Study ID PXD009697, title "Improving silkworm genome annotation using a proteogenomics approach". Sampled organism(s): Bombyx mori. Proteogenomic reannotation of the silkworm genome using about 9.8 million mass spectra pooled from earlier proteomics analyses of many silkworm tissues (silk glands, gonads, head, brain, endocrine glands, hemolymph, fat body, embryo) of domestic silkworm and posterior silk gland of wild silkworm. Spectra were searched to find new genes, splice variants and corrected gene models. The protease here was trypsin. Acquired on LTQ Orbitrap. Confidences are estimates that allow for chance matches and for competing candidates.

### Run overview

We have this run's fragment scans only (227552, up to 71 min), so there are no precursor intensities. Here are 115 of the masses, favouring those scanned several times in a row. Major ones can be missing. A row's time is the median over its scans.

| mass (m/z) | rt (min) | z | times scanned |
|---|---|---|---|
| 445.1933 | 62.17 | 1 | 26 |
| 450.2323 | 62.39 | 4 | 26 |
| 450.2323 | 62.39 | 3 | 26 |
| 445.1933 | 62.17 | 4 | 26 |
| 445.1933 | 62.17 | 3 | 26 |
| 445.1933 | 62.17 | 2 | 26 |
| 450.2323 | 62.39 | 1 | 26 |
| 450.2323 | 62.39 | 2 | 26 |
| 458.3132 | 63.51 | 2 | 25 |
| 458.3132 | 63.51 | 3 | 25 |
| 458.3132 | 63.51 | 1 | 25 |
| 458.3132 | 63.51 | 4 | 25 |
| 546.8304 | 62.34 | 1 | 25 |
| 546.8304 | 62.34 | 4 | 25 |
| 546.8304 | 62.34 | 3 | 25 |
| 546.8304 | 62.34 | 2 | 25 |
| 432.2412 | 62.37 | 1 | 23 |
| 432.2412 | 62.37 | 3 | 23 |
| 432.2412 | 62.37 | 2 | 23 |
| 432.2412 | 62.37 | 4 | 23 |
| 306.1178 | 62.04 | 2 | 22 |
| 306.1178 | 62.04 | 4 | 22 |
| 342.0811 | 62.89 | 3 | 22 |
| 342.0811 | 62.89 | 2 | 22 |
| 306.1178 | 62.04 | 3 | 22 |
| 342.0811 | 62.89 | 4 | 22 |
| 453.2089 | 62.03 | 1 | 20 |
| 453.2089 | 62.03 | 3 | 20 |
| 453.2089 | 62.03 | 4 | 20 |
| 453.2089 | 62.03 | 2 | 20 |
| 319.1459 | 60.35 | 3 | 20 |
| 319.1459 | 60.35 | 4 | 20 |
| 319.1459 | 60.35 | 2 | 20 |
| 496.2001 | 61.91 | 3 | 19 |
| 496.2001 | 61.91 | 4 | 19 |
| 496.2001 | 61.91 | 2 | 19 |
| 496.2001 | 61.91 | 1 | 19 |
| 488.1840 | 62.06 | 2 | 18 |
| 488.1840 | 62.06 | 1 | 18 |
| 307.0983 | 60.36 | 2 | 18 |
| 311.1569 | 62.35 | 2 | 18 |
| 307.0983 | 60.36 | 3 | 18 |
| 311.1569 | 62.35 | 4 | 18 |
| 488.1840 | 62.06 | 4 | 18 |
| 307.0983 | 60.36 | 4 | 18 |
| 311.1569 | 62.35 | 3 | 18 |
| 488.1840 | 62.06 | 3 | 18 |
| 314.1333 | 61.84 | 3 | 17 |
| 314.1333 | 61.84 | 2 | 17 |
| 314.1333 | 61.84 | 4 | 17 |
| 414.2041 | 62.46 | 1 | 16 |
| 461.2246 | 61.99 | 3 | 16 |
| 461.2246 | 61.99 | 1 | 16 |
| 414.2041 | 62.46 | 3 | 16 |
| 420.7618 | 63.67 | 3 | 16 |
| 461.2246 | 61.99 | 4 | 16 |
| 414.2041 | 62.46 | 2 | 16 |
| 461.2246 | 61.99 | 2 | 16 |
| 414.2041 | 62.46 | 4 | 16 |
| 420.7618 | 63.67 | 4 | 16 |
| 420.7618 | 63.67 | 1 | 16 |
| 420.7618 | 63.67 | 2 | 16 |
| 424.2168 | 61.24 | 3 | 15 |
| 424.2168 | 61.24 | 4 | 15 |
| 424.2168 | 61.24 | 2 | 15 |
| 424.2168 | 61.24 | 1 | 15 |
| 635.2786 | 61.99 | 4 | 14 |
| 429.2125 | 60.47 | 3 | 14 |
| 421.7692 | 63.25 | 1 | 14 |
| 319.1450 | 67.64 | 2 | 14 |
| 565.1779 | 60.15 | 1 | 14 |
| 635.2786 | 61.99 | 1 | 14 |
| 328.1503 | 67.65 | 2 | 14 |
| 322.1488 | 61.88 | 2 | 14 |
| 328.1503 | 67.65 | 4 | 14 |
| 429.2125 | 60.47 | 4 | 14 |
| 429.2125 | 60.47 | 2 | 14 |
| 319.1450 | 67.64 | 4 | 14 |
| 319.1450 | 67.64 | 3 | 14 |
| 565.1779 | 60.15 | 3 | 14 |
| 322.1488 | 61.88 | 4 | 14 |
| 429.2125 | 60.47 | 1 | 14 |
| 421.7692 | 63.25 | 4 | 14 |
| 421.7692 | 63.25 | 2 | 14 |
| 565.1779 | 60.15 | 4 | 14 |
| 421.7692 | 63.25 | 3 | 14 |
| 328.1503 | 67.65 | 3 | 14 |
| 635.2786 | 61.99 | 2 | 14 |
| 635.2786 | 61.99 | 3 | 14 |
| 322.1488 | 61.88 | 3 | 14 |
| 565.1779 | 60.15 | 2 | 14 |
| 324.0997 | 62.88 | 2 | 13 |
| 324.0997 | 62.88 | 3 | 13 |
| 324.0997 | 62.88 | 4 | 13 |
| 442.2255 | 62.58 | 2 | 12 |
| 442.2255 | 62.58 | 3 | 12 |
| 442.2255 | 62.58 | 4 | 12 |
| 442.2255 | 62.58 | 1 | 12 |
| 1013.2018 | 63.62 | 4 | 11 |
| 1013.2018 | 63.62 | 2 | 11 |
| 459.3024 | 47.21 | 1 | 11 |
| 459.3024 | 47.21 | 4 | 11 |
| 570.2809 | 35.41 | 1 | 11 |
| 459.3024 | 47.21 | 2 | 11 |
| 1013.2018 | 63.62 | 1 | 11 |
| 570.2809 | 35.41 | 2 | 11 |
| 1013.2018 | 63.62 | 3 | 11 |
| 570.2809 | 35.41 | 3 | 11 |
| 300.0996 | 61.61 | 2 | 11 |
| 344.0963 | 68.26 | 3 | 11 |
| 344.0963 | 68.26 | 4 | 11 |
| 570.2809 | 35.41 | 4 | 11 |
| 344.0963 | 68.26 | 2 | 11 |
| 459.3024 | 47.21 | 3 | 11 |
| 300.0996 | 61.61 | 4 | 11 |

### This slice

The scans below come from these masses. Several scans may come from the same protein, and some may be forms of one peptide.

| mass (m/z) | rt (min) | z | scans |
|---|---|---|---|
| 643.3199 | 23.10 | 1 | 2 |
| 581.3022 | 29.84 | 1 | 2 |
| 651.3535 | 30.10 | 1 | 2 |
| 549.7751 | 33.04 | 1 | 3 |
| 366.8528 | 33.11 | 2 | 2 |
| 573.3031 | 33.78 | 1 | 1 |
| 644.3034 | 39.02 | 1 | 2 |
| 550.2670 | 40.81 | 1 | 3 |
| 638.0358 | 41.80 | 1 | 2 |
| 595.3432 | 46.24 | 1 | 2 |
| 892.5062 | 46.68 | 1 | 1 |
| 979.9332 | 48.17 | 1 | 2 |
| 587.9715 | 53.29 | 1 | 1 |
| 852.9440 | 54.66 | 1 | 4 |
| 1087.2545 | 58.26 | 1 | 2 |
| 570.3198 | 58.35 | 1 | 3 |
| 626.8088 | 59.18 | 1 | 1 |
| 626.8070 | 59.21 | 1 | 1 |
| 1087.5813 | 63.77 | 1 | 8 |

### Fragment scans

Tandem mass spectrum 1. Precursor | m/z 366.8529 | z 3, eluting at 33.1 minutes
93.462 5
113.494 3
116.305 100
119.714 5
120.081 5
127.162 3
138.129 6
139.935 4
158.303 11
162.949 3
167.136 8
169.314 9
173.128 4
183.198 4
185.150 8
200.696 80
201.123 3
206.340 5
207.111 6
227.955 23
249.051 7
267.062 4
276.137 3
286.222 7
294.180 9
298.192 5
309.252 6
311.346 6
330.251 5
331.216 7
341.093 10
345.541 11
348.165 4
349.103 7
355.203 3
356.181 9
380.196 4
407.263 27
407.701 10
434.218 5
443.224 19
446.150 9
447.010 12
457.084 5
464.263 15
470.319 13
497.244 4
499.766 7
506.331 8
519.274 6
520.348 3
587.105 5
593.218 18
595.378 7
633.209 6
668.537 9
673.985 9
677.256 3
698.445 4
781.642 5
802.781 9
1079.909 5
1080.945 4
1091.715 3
Sequences that fit:
- N[+0.9840]SNEFVIFK, 0.25
- NSN[+0.9840]EFVIFK, 0.20
Labelled peaks for the leading candidate: y2 at 294.180; y3 at 407.263; y4 at 506.331; b4 at 446.150; b5 at 593.218; immonium F at 120.081

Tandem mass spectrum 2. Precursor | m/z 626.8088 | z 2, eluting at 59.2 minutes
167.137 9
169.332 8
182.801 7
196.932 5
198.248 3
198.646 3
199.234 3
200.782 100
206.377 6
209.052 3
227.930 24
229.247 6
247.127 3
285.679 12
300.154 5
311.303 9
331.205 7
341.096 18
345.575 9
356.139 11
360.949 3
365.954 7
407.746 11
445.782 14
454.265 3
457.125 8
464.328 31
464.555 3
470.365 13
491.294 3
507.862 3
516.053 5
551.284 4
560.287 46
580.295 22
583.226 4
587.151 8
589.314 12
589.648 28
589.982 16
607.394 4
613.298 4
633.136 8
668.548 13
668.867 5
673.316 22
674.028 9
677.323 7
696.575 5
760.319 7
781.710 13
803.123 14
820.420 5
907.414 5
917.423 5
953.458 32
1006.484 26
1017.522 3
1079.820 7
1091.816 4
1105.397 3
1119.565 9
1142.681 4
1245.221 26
Sequences that fit:
- DLAPFESFVLD, 0.98
Labelled peaks: y2 at 247.127; y5 at 580.295; y8 at 953.458; b3 at 300.154; b6 at 673.316; b8 at 907.414; b9 at 1006.484; b10 at 1119.565

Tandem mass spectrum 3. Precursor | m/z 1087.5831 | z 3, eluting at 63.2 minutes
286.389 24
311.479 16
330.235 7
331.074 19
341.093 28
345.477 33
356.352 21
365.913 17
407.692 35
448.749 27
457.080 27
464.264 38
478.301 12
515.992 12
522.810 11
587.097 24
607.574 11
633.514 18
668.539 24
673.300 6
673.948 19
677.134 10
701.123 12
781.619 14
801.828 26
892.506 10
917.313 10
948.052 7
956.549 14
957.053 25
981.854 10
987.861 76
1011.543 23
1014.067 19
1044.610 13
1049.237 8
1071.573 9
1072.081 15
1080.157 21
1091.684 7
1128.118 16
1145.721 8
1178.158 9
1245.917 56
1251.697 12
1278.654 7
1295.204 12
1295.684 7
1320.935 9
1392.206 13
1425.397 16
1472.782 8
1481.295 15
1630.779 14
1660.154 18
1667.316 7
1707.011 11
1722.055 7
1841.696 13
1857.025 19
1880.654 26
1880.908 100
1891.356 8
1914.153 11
Sequences that fit:
- DLAPFESFVLDN[+0.9840]KPLGFPLDRPVVDALFK, 0.90
Labelled peaks: y4 at 478.301; y9 at 1044.610; y9(2+) at 522.810; y16(2+) at 892.506; y17(2+) at 956.549; y18(2+) at 1014.067; y19(2+) at 1071.573; y20(2+) at 1128.118; y26(2+) at 1481.295; y26(3+) at 987.861; y28(3+) at 1049.237; b25(2+) at 1392.206; y17-NH3(2+) at 948.052; y26-NH3(2+) at 1472.782; y17(2+) 13C at 957.053; y19(2+) 13C at 1072.081

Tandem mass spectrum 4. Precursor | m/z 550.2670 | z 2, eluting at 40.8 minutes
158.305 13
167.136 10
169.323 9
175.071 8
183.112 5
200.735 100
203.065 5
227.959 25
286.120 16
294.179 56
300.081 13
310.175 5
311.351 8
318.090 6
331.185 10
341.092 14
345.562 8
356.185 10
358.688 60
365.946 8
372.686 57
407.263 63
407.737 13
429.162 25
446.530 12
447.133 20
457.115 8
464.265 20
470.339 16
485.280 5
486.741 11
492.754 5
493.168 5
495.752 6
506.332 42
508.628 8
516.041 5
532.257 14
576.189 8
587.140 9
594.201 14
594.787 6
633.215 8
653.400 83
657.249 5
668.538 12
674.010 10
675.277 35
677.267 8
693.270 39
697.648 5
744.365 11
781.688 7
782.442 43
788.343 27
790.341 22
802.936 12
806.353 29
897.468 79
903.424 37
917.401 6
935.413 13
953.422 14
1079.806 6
Sequences that fit:
- N[+0.9840]SN[+0.9840]EFVIFK, 0.99
Labelled peaks: y2 at 294.179; y3 at 407.263; y4 at 506.332; y5 at 653.400; y6 at 782.442; y7 at 897.468; y8(2+) at 492.754; b2 at 203.065; b3 at 318.090; b4 at 447.133; b5 at 594.201; b6 at 693.270; b7 at 806.353; b8 at 953.422; b3-H2O at 300.081; b5-H2O at 576.189; b7-H2O at 788.343; b8-H2O at 935.413; a2 at 175.071

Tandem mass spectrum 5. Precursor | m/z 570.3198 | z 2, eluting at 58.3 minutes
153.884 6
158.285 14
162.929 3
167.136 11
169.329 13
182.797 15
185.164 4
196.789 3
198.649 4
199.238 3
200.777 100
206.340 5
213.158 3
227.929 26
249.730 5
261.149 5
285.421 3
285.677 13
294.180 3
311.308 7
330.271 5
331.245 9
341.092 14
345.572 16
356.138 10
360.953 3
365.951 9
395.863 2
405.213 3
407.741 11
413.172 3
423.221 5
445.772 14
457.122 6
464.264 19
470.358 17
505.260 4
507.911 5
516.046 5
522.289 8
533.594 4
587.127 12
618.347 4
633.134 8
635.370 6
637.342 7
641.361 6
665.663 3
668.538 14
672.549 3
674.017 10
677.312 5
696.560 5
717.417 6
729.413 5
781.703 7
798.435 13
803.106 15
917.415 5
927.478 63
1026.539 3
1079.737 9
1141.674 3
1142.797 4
Sequences that fit:
- IVEYIVEFK, 0.99
Labelled peaks: y2 at 294.180; y3 at 423.221; y4 at 522.289; y5 at 635.370; y6 at 798.435; y7 at 927.478; y8 at 1026.539; b2 at 213.158; b4 at 505.260; b5 at 618.347; b6 at 717.417; y3-H2O at 405.213; a2 at 185.164

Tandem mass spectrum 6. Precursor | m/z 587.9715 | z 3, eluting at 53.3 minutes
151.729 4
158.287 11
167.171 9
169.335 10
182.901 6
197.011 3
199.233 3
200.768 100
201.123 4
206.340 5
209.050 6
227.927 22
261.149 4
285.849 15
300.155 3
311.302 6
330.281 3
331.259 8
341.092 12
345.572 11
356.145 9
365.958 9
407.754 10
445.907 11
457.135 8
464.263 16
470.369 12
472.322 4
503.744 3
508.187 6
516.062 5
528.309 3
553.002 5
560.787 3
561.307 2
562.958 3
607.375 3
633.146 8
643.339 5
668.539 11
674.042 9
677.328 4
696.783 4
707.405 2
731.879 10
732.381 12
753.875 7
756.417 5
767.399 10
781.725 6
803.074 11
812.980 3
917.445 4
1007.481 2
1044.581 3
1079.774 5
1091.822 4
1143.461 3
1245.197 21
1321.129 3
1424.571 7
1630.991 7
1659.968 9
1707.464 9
Sequences that fit:
- DLAPFESFVLDNKPLG, 0.90
Labelled peaks: y5 at 528.309; y6 at 643.339; y7 at 756.417; y13(2+) at 731.879; y14(2+) at 767.399; b3 at 300.155; a2 at 201.123; y13(2+) 13C at 732.381

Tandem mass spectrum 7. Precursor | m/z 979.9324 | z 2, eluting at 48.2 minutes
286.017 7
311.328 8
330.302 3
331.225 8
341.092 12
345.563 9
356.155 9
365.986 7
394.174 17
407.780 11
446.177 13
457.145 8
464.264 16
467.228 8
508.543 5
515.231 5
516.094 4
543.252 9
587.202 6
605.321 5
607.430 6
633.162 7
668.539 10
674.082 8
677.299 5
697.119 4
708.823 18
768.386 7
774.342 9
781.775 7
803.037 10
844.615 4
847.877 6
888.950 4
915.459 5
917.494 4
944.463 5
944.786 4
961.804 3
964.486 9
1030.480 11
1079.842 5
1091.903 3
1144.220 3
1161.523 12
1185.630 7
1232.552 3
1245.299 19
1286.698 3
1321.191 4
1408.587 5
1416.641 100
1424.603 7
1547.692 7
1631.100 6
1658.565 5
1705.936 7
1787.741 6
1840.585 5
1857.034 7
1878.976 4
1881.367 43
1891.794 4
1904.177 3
Sequences that fit:
- YTFMPSAMDFYQ[+0.9840]TSLR, 0.95
Labelled peaks: y5 at 605.321; y6 at 768.386; y7 at 915.459; y8 at 1030.480; y9 at 1161.523; y10 at 1232.552; y12 at 1416.641; y12(2+) at 708.823; y13 at 1547.692; y13(2+) at 774.342; y14(2+) at 847.877; b3-H2O at 394.174

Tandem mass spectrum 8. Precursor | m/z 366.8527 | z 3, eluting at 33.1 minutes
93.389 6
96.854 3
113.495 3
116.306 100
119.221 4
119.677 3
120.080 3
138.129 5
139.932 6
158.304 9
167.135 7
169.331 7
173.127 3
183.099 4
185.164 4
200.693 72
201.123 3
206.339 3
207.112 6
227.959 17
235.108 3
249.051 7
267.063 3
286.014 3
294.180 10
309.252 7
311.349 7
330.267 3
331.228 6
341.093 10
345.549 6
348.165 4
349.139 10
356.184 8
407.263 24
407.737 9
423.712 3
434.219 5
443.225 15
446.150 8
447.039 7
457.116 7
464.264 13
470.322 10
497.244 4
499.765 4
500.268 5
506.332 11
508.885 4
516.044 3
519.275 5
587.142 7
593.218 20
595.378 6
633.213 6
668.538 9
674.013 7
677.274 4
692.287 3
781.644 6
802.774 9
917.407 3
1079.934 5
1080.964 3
Sequences that fit:
- N[+0.9840]SNEFVIFK, 0.25
- NSN[+0.9840]EFVIFK, 0.15
Labelled peaks for the leading candidate: y2 at 294.180; y3 at 407.263; y4 at 506.332; b4 at 446.150; b5 at 593.218; b6 at 692.287; immonium F at 120.080

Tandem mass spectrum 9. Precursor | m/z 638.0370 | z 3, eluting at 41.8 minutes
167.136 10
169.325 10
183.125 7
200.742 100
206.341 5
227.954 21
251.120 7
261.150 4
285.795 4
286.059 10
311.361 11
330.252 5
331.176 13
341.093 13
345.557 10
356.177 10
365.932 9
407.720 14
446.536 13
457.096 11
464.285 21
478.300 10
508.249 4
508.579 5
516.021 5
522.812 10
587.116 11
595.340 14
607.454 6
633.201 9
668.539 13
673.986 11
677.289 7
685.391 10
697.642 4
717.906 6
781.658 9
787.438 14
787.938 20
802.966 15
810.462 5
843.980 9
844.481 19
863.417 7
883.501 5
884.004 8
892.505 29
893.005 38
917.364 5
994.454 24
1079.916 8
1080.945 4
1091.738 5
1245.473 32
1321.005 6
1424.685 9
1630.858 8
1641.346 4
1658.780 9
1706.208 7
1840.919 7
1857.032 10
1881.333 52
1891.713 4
Against scan 3, this peptide measures about 1348.64 Da lighter. Recurring here: that scan's y4, y9(2+) and y16(2+).
Sequences that fit:
- KPLGFPLDRPVVDALFK, 0.90
Labelled peaks: y4 at 478.300; y9(2+) at 522.812; y12(2+) at 685.391; y14(2+) at 787.438; y15(2+) at 843.980; y16(2+) at 892.505; y16(3+) at 595.340; b13(2+) at 717.906; b16(2+) at 883.501; y14(2+) 13C at 787.938; b16(2+) 13C at 884.004; y16(2+) 13C at 893.005

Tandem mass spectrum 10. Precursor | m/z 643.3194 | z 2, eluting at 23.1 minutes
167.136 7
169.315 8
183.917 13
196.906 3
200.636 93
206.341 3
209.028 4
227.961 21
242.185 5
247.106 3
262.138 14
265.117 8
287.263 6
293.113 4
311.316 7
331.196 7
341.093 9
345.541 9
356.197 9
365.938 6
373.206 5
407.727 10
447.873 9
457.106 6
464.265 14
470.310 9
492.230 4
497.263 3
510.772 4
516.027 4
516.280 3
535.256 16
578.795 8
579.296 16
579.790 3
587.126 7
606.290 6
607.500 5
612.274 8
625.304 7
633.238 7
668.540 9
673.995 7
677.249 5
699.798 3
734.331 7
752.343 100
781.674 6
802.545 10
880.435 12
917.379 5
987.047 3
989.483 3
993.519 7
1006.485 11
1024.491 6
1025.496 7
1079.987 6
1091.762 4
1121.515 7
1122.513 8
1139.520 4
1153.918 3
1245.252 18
Sequences that fit:
- Q[+0.9840]YLKPYTQ[+0.9840]DK, 0.99
Labelled peaks: y2 at 262.138; y4 at 492.230; y6 at 752.343; y7 at 880.435; y8 at 993.519; y8(2+) at 497.263; y9(2+) at 578.795; b2 at 293.113; b8 at 1024.491; b9 at 1139.520; y6-H2O at 734.331; b4-H2O at 516.280; b8-H2O at 1006.485; b9-H2O at 1121.515; a2 at 265.117; b8 13C at 1025.496; b9-H2O 13C at 1122.513

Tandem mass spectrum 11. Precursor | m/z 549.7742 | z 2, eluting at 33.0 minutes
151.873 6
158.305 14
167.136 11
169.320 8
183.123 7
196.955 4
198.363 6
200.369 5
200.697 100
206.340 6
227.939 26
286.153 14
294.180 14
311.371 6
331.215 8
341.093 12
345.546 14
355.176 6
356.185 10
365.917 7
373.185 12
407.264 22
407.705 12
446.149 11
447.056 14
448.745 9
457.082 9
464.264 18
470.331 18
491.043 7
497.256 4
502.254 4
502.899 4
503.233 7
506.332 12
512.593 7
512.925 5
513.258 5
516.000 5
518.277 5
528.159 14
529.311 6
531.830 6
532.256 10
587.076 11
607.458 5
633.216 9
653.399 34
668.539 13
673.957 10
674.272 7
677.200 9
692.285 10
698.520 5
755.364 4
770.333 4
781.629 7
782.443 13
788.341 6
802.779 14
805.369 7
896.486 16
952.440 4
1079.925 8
Against scan 4, the neutral mass is about 0.99 Da lighter. Shared peaks include that scan's y2, y3, y4, y5 and y6. Moved by the same mass: that scan's b4 to 446.149, b6 to 692.285, b7 to 805.369, b8 to 952.440, y7 to 896.486.
Sequences that fit:
- N[+0.9840]SNEFVIFK, 0.95
Labelled peaks: y2 at 294.180; y3 at 407.264; y4 at 506.332; y5 at 653.399; y6 at 782.443; y7 at 896.486; y7(2+) at 448.745; b4 at 446.149; b6 at 692.285; b7 at 805.369; b8 at 952.440; b6-H2O at 674.272; b7-NH3 at 788.341

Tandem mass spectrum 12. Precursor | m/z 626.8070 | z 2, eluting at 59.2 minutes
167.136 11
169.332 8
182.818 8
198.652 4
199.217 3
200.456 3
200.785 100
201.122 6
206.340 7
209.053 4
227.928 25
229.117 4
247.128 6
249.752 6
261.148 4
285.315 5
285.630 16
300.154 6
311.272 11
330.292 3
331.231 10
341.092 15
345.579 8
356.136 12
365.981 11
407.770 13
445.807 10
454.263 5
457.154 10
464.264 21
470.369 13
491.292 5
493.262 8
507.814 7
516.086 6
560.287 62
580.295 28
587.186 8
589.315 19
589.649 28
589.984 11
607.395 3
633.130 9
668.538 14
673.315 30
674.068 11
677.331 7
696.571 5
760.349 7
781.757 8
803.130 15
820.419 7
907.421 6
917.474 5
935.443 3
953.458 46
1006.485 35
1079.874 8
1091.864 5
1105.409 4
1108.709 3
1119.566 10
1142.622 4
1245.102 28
Same precursor as scan 2 and at about the same time. Shared peaks include scan 2's b3, b6, b8, b9, b10, y2, y5 and y8.
Sequences that fit:
- DLAPFESFVLD, 0.99
Labelled peaks: y2 at 247.128; y4 at 493.262; y5 at 580.295; y8 at 953.458; b2 at 229.117; b3 at 300.154; b6 at 673.315; b7 at 760.349; b8 at 907.421; b9 at 1006.485; b10 at 1119.566; y8-H2O at 935.443; a2 at 201.122

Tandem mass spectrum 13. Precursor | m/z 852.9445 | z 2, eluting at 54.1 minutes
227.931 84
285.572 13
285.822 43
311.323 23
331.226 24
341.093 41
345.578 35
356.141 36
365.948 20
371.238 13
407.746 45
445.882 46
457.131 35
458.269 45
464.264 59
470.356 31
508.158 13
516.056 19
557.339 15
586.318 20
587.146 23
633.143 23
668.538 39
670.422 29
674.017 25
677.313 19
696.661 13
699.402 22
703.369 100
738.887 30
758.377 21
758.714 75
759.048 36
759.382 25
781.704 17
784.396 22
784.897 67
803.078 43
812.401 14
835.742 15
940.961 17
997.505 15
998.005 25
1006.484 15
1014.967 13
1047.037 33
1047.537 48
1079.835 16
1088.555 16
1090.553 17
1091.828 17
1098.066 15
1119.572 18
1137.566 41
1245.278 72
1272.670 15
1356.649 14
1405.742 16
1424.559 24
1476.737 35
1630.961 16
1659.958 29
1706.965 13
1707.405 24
Against scan 6, this peptide measures about 57.02 Da lighter. Moved by the same mass, divided by the ion's charge: scan 6's y6 to 586.318 (y5 here), y7 to 699.402 (y6 here), y13(2+) to 703.369 (y12(2+) here).
Sequences that fit:
- DLAPFESFVLDNKPL, 0.50
Labelled peaks: y5 at 586.318; y6 at 699.402; y12 at 1405.742; y12(2+) at 703.369; b9 at 1006.484; b10 at 1119.572; b13 at 1476.737; y8-H2O(2+) at 464.264

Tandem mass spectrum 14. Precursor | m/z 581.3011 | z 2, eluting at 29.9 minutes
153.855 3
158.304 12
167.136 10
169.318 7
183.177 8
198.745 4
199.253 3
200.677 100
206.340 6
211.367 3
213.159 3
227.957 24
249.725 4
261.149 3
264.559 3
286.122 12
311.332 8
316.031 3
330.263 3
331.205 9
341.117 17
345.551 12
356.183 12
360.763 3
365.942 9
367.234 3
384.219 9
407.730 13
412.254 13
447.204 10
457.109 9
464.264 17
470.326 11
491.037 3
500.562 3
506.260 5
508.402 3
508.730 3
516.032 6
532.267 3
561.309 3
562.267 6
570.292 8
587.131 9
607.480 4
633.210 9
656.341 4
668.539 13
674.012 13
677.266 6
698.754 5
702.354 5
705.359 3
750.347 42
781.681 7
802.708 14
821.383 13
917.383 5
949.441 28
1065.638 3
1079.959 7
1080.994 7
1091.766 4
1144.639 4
Sequences that fit:
- VLGAAPM[+15.9949]PFDK, 0.90
Labelled peaks: y4 at 506.260; y6 at 750.347; y7 at 821.383; y9 at 949.441; b2 at 213.159; b5 at 412.254; b7 at 656.341

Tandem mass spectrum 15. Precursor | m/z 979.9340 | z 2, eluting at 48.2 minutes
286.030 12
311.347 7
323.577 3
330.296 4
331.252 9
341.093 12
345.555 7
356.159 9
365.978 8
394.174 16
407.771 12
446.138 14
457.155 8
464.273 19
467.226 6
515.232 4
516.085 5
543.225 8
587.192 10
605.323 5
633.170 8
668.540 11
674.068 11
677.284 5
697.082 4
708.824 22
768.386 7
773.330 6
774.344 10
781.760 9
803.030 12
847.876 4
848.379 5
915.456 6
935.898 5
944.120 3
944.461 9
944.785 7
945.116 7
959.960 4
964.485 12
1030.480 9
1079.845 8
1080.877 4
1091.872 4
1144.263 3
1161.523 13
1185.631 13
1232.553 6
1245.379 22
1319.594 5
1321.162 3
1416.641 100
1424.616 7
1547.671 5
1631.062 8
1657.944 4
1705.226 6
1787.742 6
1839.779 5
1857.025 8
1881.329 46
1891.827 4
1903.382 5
Same precursor as scan 7 and at about the same time. Shared peaks include that scan's y8, y9, y10, y12, y12(2+), y13, y13(2+) and y14(2+).
Sequences that fit:
- YTFMPSAMDFYQ[+0.9840]TSLR, 0.95
Labelled peaks: y5 at 605.323; y6 at 768.386; y7 at 915.456; y8 at 1030.480; y9 at 1161.523; y10 at 1232.553; y11 at 1319.594; y12 at 1416.641; y12(2+) at 708.824; y13 at 1547.671; y13(2+) at 774.344; y14(2+) at 847.876; b4 at 543.225; b3-H2O at 394.174; a4 at 515.232; y14(2+) 13C at 848.379

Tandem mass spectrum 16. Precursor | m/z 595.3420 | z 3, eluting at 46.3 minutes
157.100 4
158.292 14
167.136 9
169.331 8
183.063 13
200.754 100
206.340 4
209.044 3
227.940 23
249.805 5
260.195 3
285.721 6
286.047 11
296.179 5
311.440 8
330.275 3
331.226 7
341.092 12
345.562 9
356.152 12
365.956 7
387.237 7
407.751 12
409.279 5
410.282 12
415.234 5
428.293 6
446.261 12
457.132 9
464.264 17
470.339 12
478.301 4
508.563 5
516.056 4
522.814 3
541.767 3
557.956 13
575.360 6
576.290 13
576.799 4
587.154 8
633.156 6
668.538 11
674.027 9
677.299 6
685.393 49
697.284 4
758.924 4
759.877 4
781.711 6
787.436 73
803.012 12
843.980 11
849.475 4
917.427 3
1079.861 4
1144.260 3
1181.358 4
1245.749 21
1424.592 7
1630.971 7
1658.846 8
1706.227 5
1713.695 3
Compared with scan 9, this peptide measures about 128.09 Da lighter. The peaks in common include that scan's y4, y9(2+), y12(2+), y14(2+) and y15(2+).
Sequences that fit:
- PLGFPLDRPVVDALFK, 0.80
Labelled peaks: y4 at 478.301; y9(2+) at 522.814; y12(2+) at 685.393; y13(2+) at 758.924; y14(2+) at 787.436; y15(2+) at 843.980; b4 at 415.234; a4 at 387.237

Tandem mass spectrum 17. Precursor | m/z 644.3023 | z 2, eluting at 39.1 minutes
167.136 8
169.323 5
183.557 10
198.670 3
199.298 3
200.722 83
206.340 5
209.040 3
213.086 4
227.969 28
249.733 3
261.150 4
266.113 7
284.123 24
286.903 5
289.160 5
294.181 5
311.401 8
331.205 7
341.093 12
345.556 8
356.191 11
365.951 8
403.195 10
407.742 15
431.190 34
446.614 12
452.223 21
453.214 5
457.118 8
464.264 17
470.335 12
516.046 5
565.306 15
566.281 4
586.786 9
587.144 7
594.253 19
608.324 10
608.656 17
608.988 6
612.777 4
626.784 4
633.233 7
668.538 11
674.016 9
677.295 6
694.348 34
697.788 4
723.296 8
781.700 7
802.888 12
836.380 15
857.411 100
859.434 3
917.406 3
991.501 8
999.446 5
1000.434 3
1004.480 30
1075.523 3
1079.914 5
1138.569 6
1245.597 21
Sequences that fit:
- DPAFYQ[+0.9840]LYNR, 0.99
Labelled peaks: y2 at 289.160; y3 at 452.223; y4 at 565.306; y5 at 694.348; y6 at 857.411; y7 at 1004.480; y8 at 1075.523; y9(2+) at 586.786; b2 at 213.086; b3 at 284.123; b4 at 431.190; b5 at 594.253; b6 at 723.296; b7 at 836.380; b8 at 999.446; b3-H2O at 266.113; a4 at 403.195

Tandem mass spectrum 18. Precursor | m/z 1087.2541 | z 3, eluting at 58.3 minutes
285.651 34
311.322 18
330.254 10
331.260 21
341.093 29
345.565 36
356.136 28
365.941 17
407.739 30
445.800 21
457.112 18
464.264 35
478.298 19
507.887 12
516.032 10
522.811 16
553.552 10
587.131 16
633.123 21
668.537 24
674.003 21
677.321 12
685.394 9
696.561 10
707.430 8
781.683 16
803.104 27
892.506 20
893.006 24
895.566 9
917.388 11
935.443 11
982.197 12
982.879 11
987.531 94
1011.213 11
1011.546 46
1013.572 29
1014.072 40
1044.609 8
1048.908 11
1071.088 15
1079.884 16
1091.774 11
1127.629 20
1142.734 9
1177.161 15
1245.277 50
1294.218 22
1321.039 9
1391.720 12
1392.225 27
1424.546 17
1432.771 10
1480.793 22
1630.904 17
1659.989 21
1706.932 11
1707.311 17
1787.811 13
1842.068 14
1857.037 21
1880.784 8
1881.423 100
Compared with scan 3, the neutral mass is about 0.99 Da lighter. Recurring here: that scan's y4, y9, y9(2+) and y16(2+). Moved by the same mass, divided by the ion's charge: scan 3's b25(2+) to 1391.720, y18(2+) to 1013.572, y19(2+) to 1071.088, y20(2+) to 1127.629, y26(2+) to 1480.793.
Sequences that fit:
- DLAPFESFVLDNKPLGFPLDRPVVDALFK, 0.90
Labelled peaks: y4 at 478.298; y9 at 1044.609; y9(2+) at 522.811; y12(2+) at 685.394; y16(2+) at 892.506; y18(2+) at 1013.572; y19(2+) at 1071.088; y20(2+) at 1127.629; y21(2+) at 1177.161; y23(2+) at 1294.218; y26(2+) at 1480.793; y26(3+) at 987.531; y27(3+) at 1011.213; y28(3+) at 1048.908; b25(2+) at 1391.720; y16(2+) 13C at 893.006; y18(2+) 13C at 1014.072; b25(2+) 13C at 1392.225

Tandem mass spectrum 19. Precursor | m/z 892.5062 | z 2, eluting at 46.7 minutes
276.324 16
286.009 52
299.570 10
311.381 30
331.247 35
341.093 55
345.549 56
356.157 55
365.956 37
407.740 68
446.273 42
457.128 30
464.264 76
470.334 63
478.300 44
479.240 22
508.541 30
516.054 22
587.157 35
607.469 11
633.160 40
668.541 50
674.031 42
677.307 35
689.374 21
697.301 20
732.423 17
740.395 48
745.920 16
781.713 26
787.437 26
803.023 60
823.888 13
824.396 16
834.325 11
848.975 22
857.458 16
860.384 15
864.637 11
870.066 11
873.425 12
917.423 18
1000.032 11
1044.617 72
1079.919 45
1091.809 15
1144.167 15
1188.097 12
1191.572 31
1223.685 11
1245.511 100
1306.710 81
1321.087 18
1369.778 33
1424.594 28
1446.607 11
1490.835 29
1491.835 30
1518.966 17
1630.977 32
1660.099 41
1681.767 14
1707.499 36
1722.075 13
Sequences that fit:
- PLGFPLDRPVVDALFK, 0.85
Labelled peaks: y4 at 478.300; y9 at 1044.617; y12 at 1369.778; y14(2+) at 787.437; b7 at 740.395; b12 at 1306.710; b13(2+) at 689.374; b14 at 1490.835; b14(2+) at 745.920; b14 13C at 1491.835

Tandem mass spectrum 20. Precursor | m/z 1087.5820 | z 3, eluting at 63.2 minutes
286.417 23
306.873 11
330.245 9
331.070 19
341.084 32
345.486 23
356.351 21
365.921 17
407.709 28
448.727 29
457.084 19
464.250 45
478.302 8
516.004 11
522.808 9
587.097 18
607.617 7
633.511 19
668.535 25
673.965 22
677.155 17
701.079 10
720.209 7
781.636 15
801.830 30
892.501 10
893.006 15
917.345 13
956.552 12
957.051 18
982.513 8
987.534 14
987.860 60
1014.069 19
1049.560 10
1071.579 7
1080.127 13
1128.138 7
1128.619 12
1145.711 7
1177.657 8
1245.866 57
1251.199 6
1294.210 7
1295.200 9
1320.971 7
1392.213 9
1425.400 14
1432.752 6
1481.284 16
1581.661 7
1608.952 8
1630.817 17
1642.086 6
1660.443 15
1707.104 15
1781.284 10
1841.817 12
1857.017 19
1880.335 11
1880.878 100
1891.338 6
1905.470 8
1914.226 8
Same precursor as scan 3 and at about the same time. Recurring here: scan 3's y9(2+), y16(2+), y17(2+), y18(2+), y19(2+), y20(2+), y26(2+) and y26(3+).
Sequences that fit:
- DLAPFESFVLDN[+0.9840]KPLGFPLDRPVVDALFK, 0.85
Labelled peaks: y4 at 478.302; y9(2+) at 522.808; y16(2+) at 892.501; y17(2+) at 956.552; y18(2+) at 1014.069; y19(2+) at 1071.579; y20(2+) at 1128.138; y21(2+) at 1177.657; y22(2+) at 1251.199; y25(2+) at 1432.752; y26(2+) at 1481.284; y26(3+) at 987.860; b25(2+) at 1392.213; y16(2+) 13C at 893.006; y17(2+) 13C at 957.051

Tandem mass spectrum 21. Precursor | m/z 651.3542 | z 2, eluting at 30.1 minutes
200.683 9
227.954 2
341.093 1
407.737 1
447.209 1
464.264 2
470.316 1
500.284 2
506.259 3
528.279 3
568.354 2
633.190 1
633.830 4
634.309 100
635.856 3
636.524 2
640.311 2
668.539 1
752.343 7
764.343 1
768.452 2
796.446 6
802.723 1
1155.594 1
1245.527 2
Sequences that fit:
- RVLGAAPMPFDK, 0.90
Labelled peaks: y4 at 506.259; b6 at 568.354; b8 at 796.446; b11 at 1155.594; a8 at 768.452

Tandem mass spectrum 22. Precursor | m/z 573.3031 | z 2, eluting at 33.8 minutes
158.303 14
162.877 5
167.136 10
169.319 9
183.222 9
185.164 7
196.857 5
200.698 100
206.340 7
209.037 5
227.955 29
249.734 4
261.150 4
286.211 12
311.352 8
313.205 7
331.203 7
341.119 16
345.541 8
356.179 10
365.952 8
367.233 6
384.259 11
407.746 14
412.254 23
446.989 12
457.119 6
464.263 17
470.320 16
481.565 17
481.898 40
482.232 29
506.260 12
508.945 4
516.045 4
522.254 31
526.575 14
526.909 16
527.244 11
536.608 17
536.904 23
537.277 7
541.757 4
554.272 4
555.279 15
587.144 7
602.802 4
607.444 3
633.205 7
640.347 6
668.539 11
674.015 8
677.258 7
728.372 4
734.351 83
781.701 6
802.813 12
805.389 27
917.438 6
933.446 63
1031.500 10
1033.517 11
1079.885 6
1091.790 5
Compared with scan 14, this peptide measures about 16.00 Da lighter. Recurring here: scan 14's b5 and y4. Shifted by that mass: scan 14's b7 to 640.347, y6 to 734.351, y7 to 805.389, y9 to 933.446.
Sequences that fit:
- VLGAAPMPFDK, 0.90
Labelled peaks: y4 at 506.260; y6 at 734.351; y7 at 805.389; y9 at 933.446; b5 at 412.254; b7 at 640.347; a2 at 185.164; a5 at 384.259

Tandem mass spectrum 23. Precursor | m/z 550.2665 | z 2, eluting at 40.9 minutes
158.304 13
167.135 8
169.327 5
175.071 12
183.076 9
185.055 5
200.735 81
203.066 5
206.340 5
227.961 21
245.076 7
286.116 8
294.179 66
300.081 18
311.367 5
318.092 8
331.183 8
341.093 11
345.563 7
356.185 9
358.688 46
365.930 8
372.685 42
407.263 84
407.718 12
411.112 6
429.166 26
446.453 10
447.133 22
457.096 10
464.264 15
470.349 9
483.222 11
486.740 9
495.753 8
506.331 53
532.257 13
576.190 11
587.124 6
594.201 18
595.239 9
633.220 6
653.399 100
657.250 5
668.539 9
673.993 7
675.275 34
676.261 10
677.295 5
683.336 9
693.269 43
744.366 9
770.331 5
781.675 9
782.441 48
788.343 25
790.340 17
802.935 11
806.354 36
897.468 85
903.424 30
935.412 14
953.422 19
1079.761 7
The same precursor as scan 4 and at about the same time. Recurring here: scan 4's b7, b8, y2, y3, y4, y5, y6 and y7.
Sequences that fit:
- N[+0.9840]SN[+0.9840]EFVIFK, 0.99
Labelled peaks: y2 at 294.179; y3 at 407.263; y4 at 506.331; y5 at 653.399; y6 at 782.441; y7 at 897.468; b2 at 203.066; b3 at 318.092; b4 at 447.133; b5 at 594.201; b6 at 693.269; b7 at 806.354; b8 at 953.422; b2-H2O at 185.055; b3-H2O at 300.081; b5-H2O at 576.190; b7-H2O at 788.343; b8-H2O at 935.412; a2 at 175.071; int N[+0.9840]E at 245.076

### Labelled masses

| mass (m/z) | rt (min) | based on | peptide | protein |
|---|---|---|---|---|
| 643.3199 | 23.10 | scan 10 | Q[+0.9840]YLKPYTQ[+0.9840]DK | Arylphorin (Q1HPP4) |
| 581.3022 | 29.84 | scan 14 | VLGAAPM[+15.9949]PFDK | Arylphorin (Q1HPP4) |
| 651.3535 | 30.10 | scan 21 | RVLGAAPMPFDK | Arylphorin (Q1HPP4) |
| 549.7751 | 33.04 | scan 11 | N[+0.9840]SNEFVIFK | Arylphorin (Q1HPP4) |
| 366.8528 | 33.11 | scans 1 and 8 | N[+0.9840]SNEFVIFK (only a guess) | Arylphorin (Q1HPP4), if the peptide is right |
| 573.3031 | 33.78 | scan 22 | VLGAAPMPFDK | Arylphorin (Q1HPP4) |
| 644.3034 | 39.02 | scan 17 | DPAFYQ[+0.9840]LYNR | Arylphorin (Q1HPP4) |
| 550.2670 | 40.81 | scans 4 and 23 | N[+0.9840]SN[+0.9840]EFVIFK | Arylphorin (Q1HPP4) |
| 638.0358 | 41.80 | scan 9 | KPLGFPLDRPVVDALFK | Arylphorin (Q1HPP4) |
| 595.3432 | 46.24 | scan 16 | PLGFPLDRPVVDALFK (uncertain) | Arylphorin (Q1HPP4), if the peptide is right |
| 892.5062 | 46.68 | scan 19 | PLGFPLDRPVVDALFK | Arylphorin (Q1HPP4) |
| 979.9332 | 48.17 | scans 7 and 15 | YTFMPSAMDFYQ[+0.9840]TSLR | Arylphorin (Q1HPP4) |
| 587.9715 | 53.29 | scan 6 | DLAPFESFVLDNKPLG | Arylphorin (Q1HPP4) |
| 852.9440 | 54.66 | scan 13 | DLAPFESFVLDNKPL (uncertain) | Arylphorin (Q1HPP4), if the peptide is right |
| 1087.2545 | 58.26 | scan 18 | DLAPFESFVLDNKPLGFPLDRPVVDALFK | Arylphorin (Q1HPP4) |
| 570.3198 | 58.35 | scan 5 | IVEYIVEFK | Arylphorin (Q1HPP4) |
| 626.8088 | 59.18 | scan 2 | DLAPFESFVLD | Arylphorin (Q1HPP4) |
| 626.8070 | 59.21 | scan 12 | DLAPFESFVLD | Arylphorin (Q1HPP4) |
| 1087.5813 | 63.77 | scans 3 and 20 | DLAPFESFVLDN[+0.9840]KPLGFPLDRPVVDALFK | Arylphorin (Q1HPP4) |

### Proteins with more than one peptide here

- Scans 2, 3, 4, 5, 6, 7, 9, 10, 11, 12, 14, 15, 17, 18, 19, 20, 21, 22 and 23: 12 peptides of Arylphorin (733005, Q1HPP4). These scans cover residues 396-452, 570-578 and 638-666 of its 703 residues. Scans 1, 8, 13 and 16 may belong here too.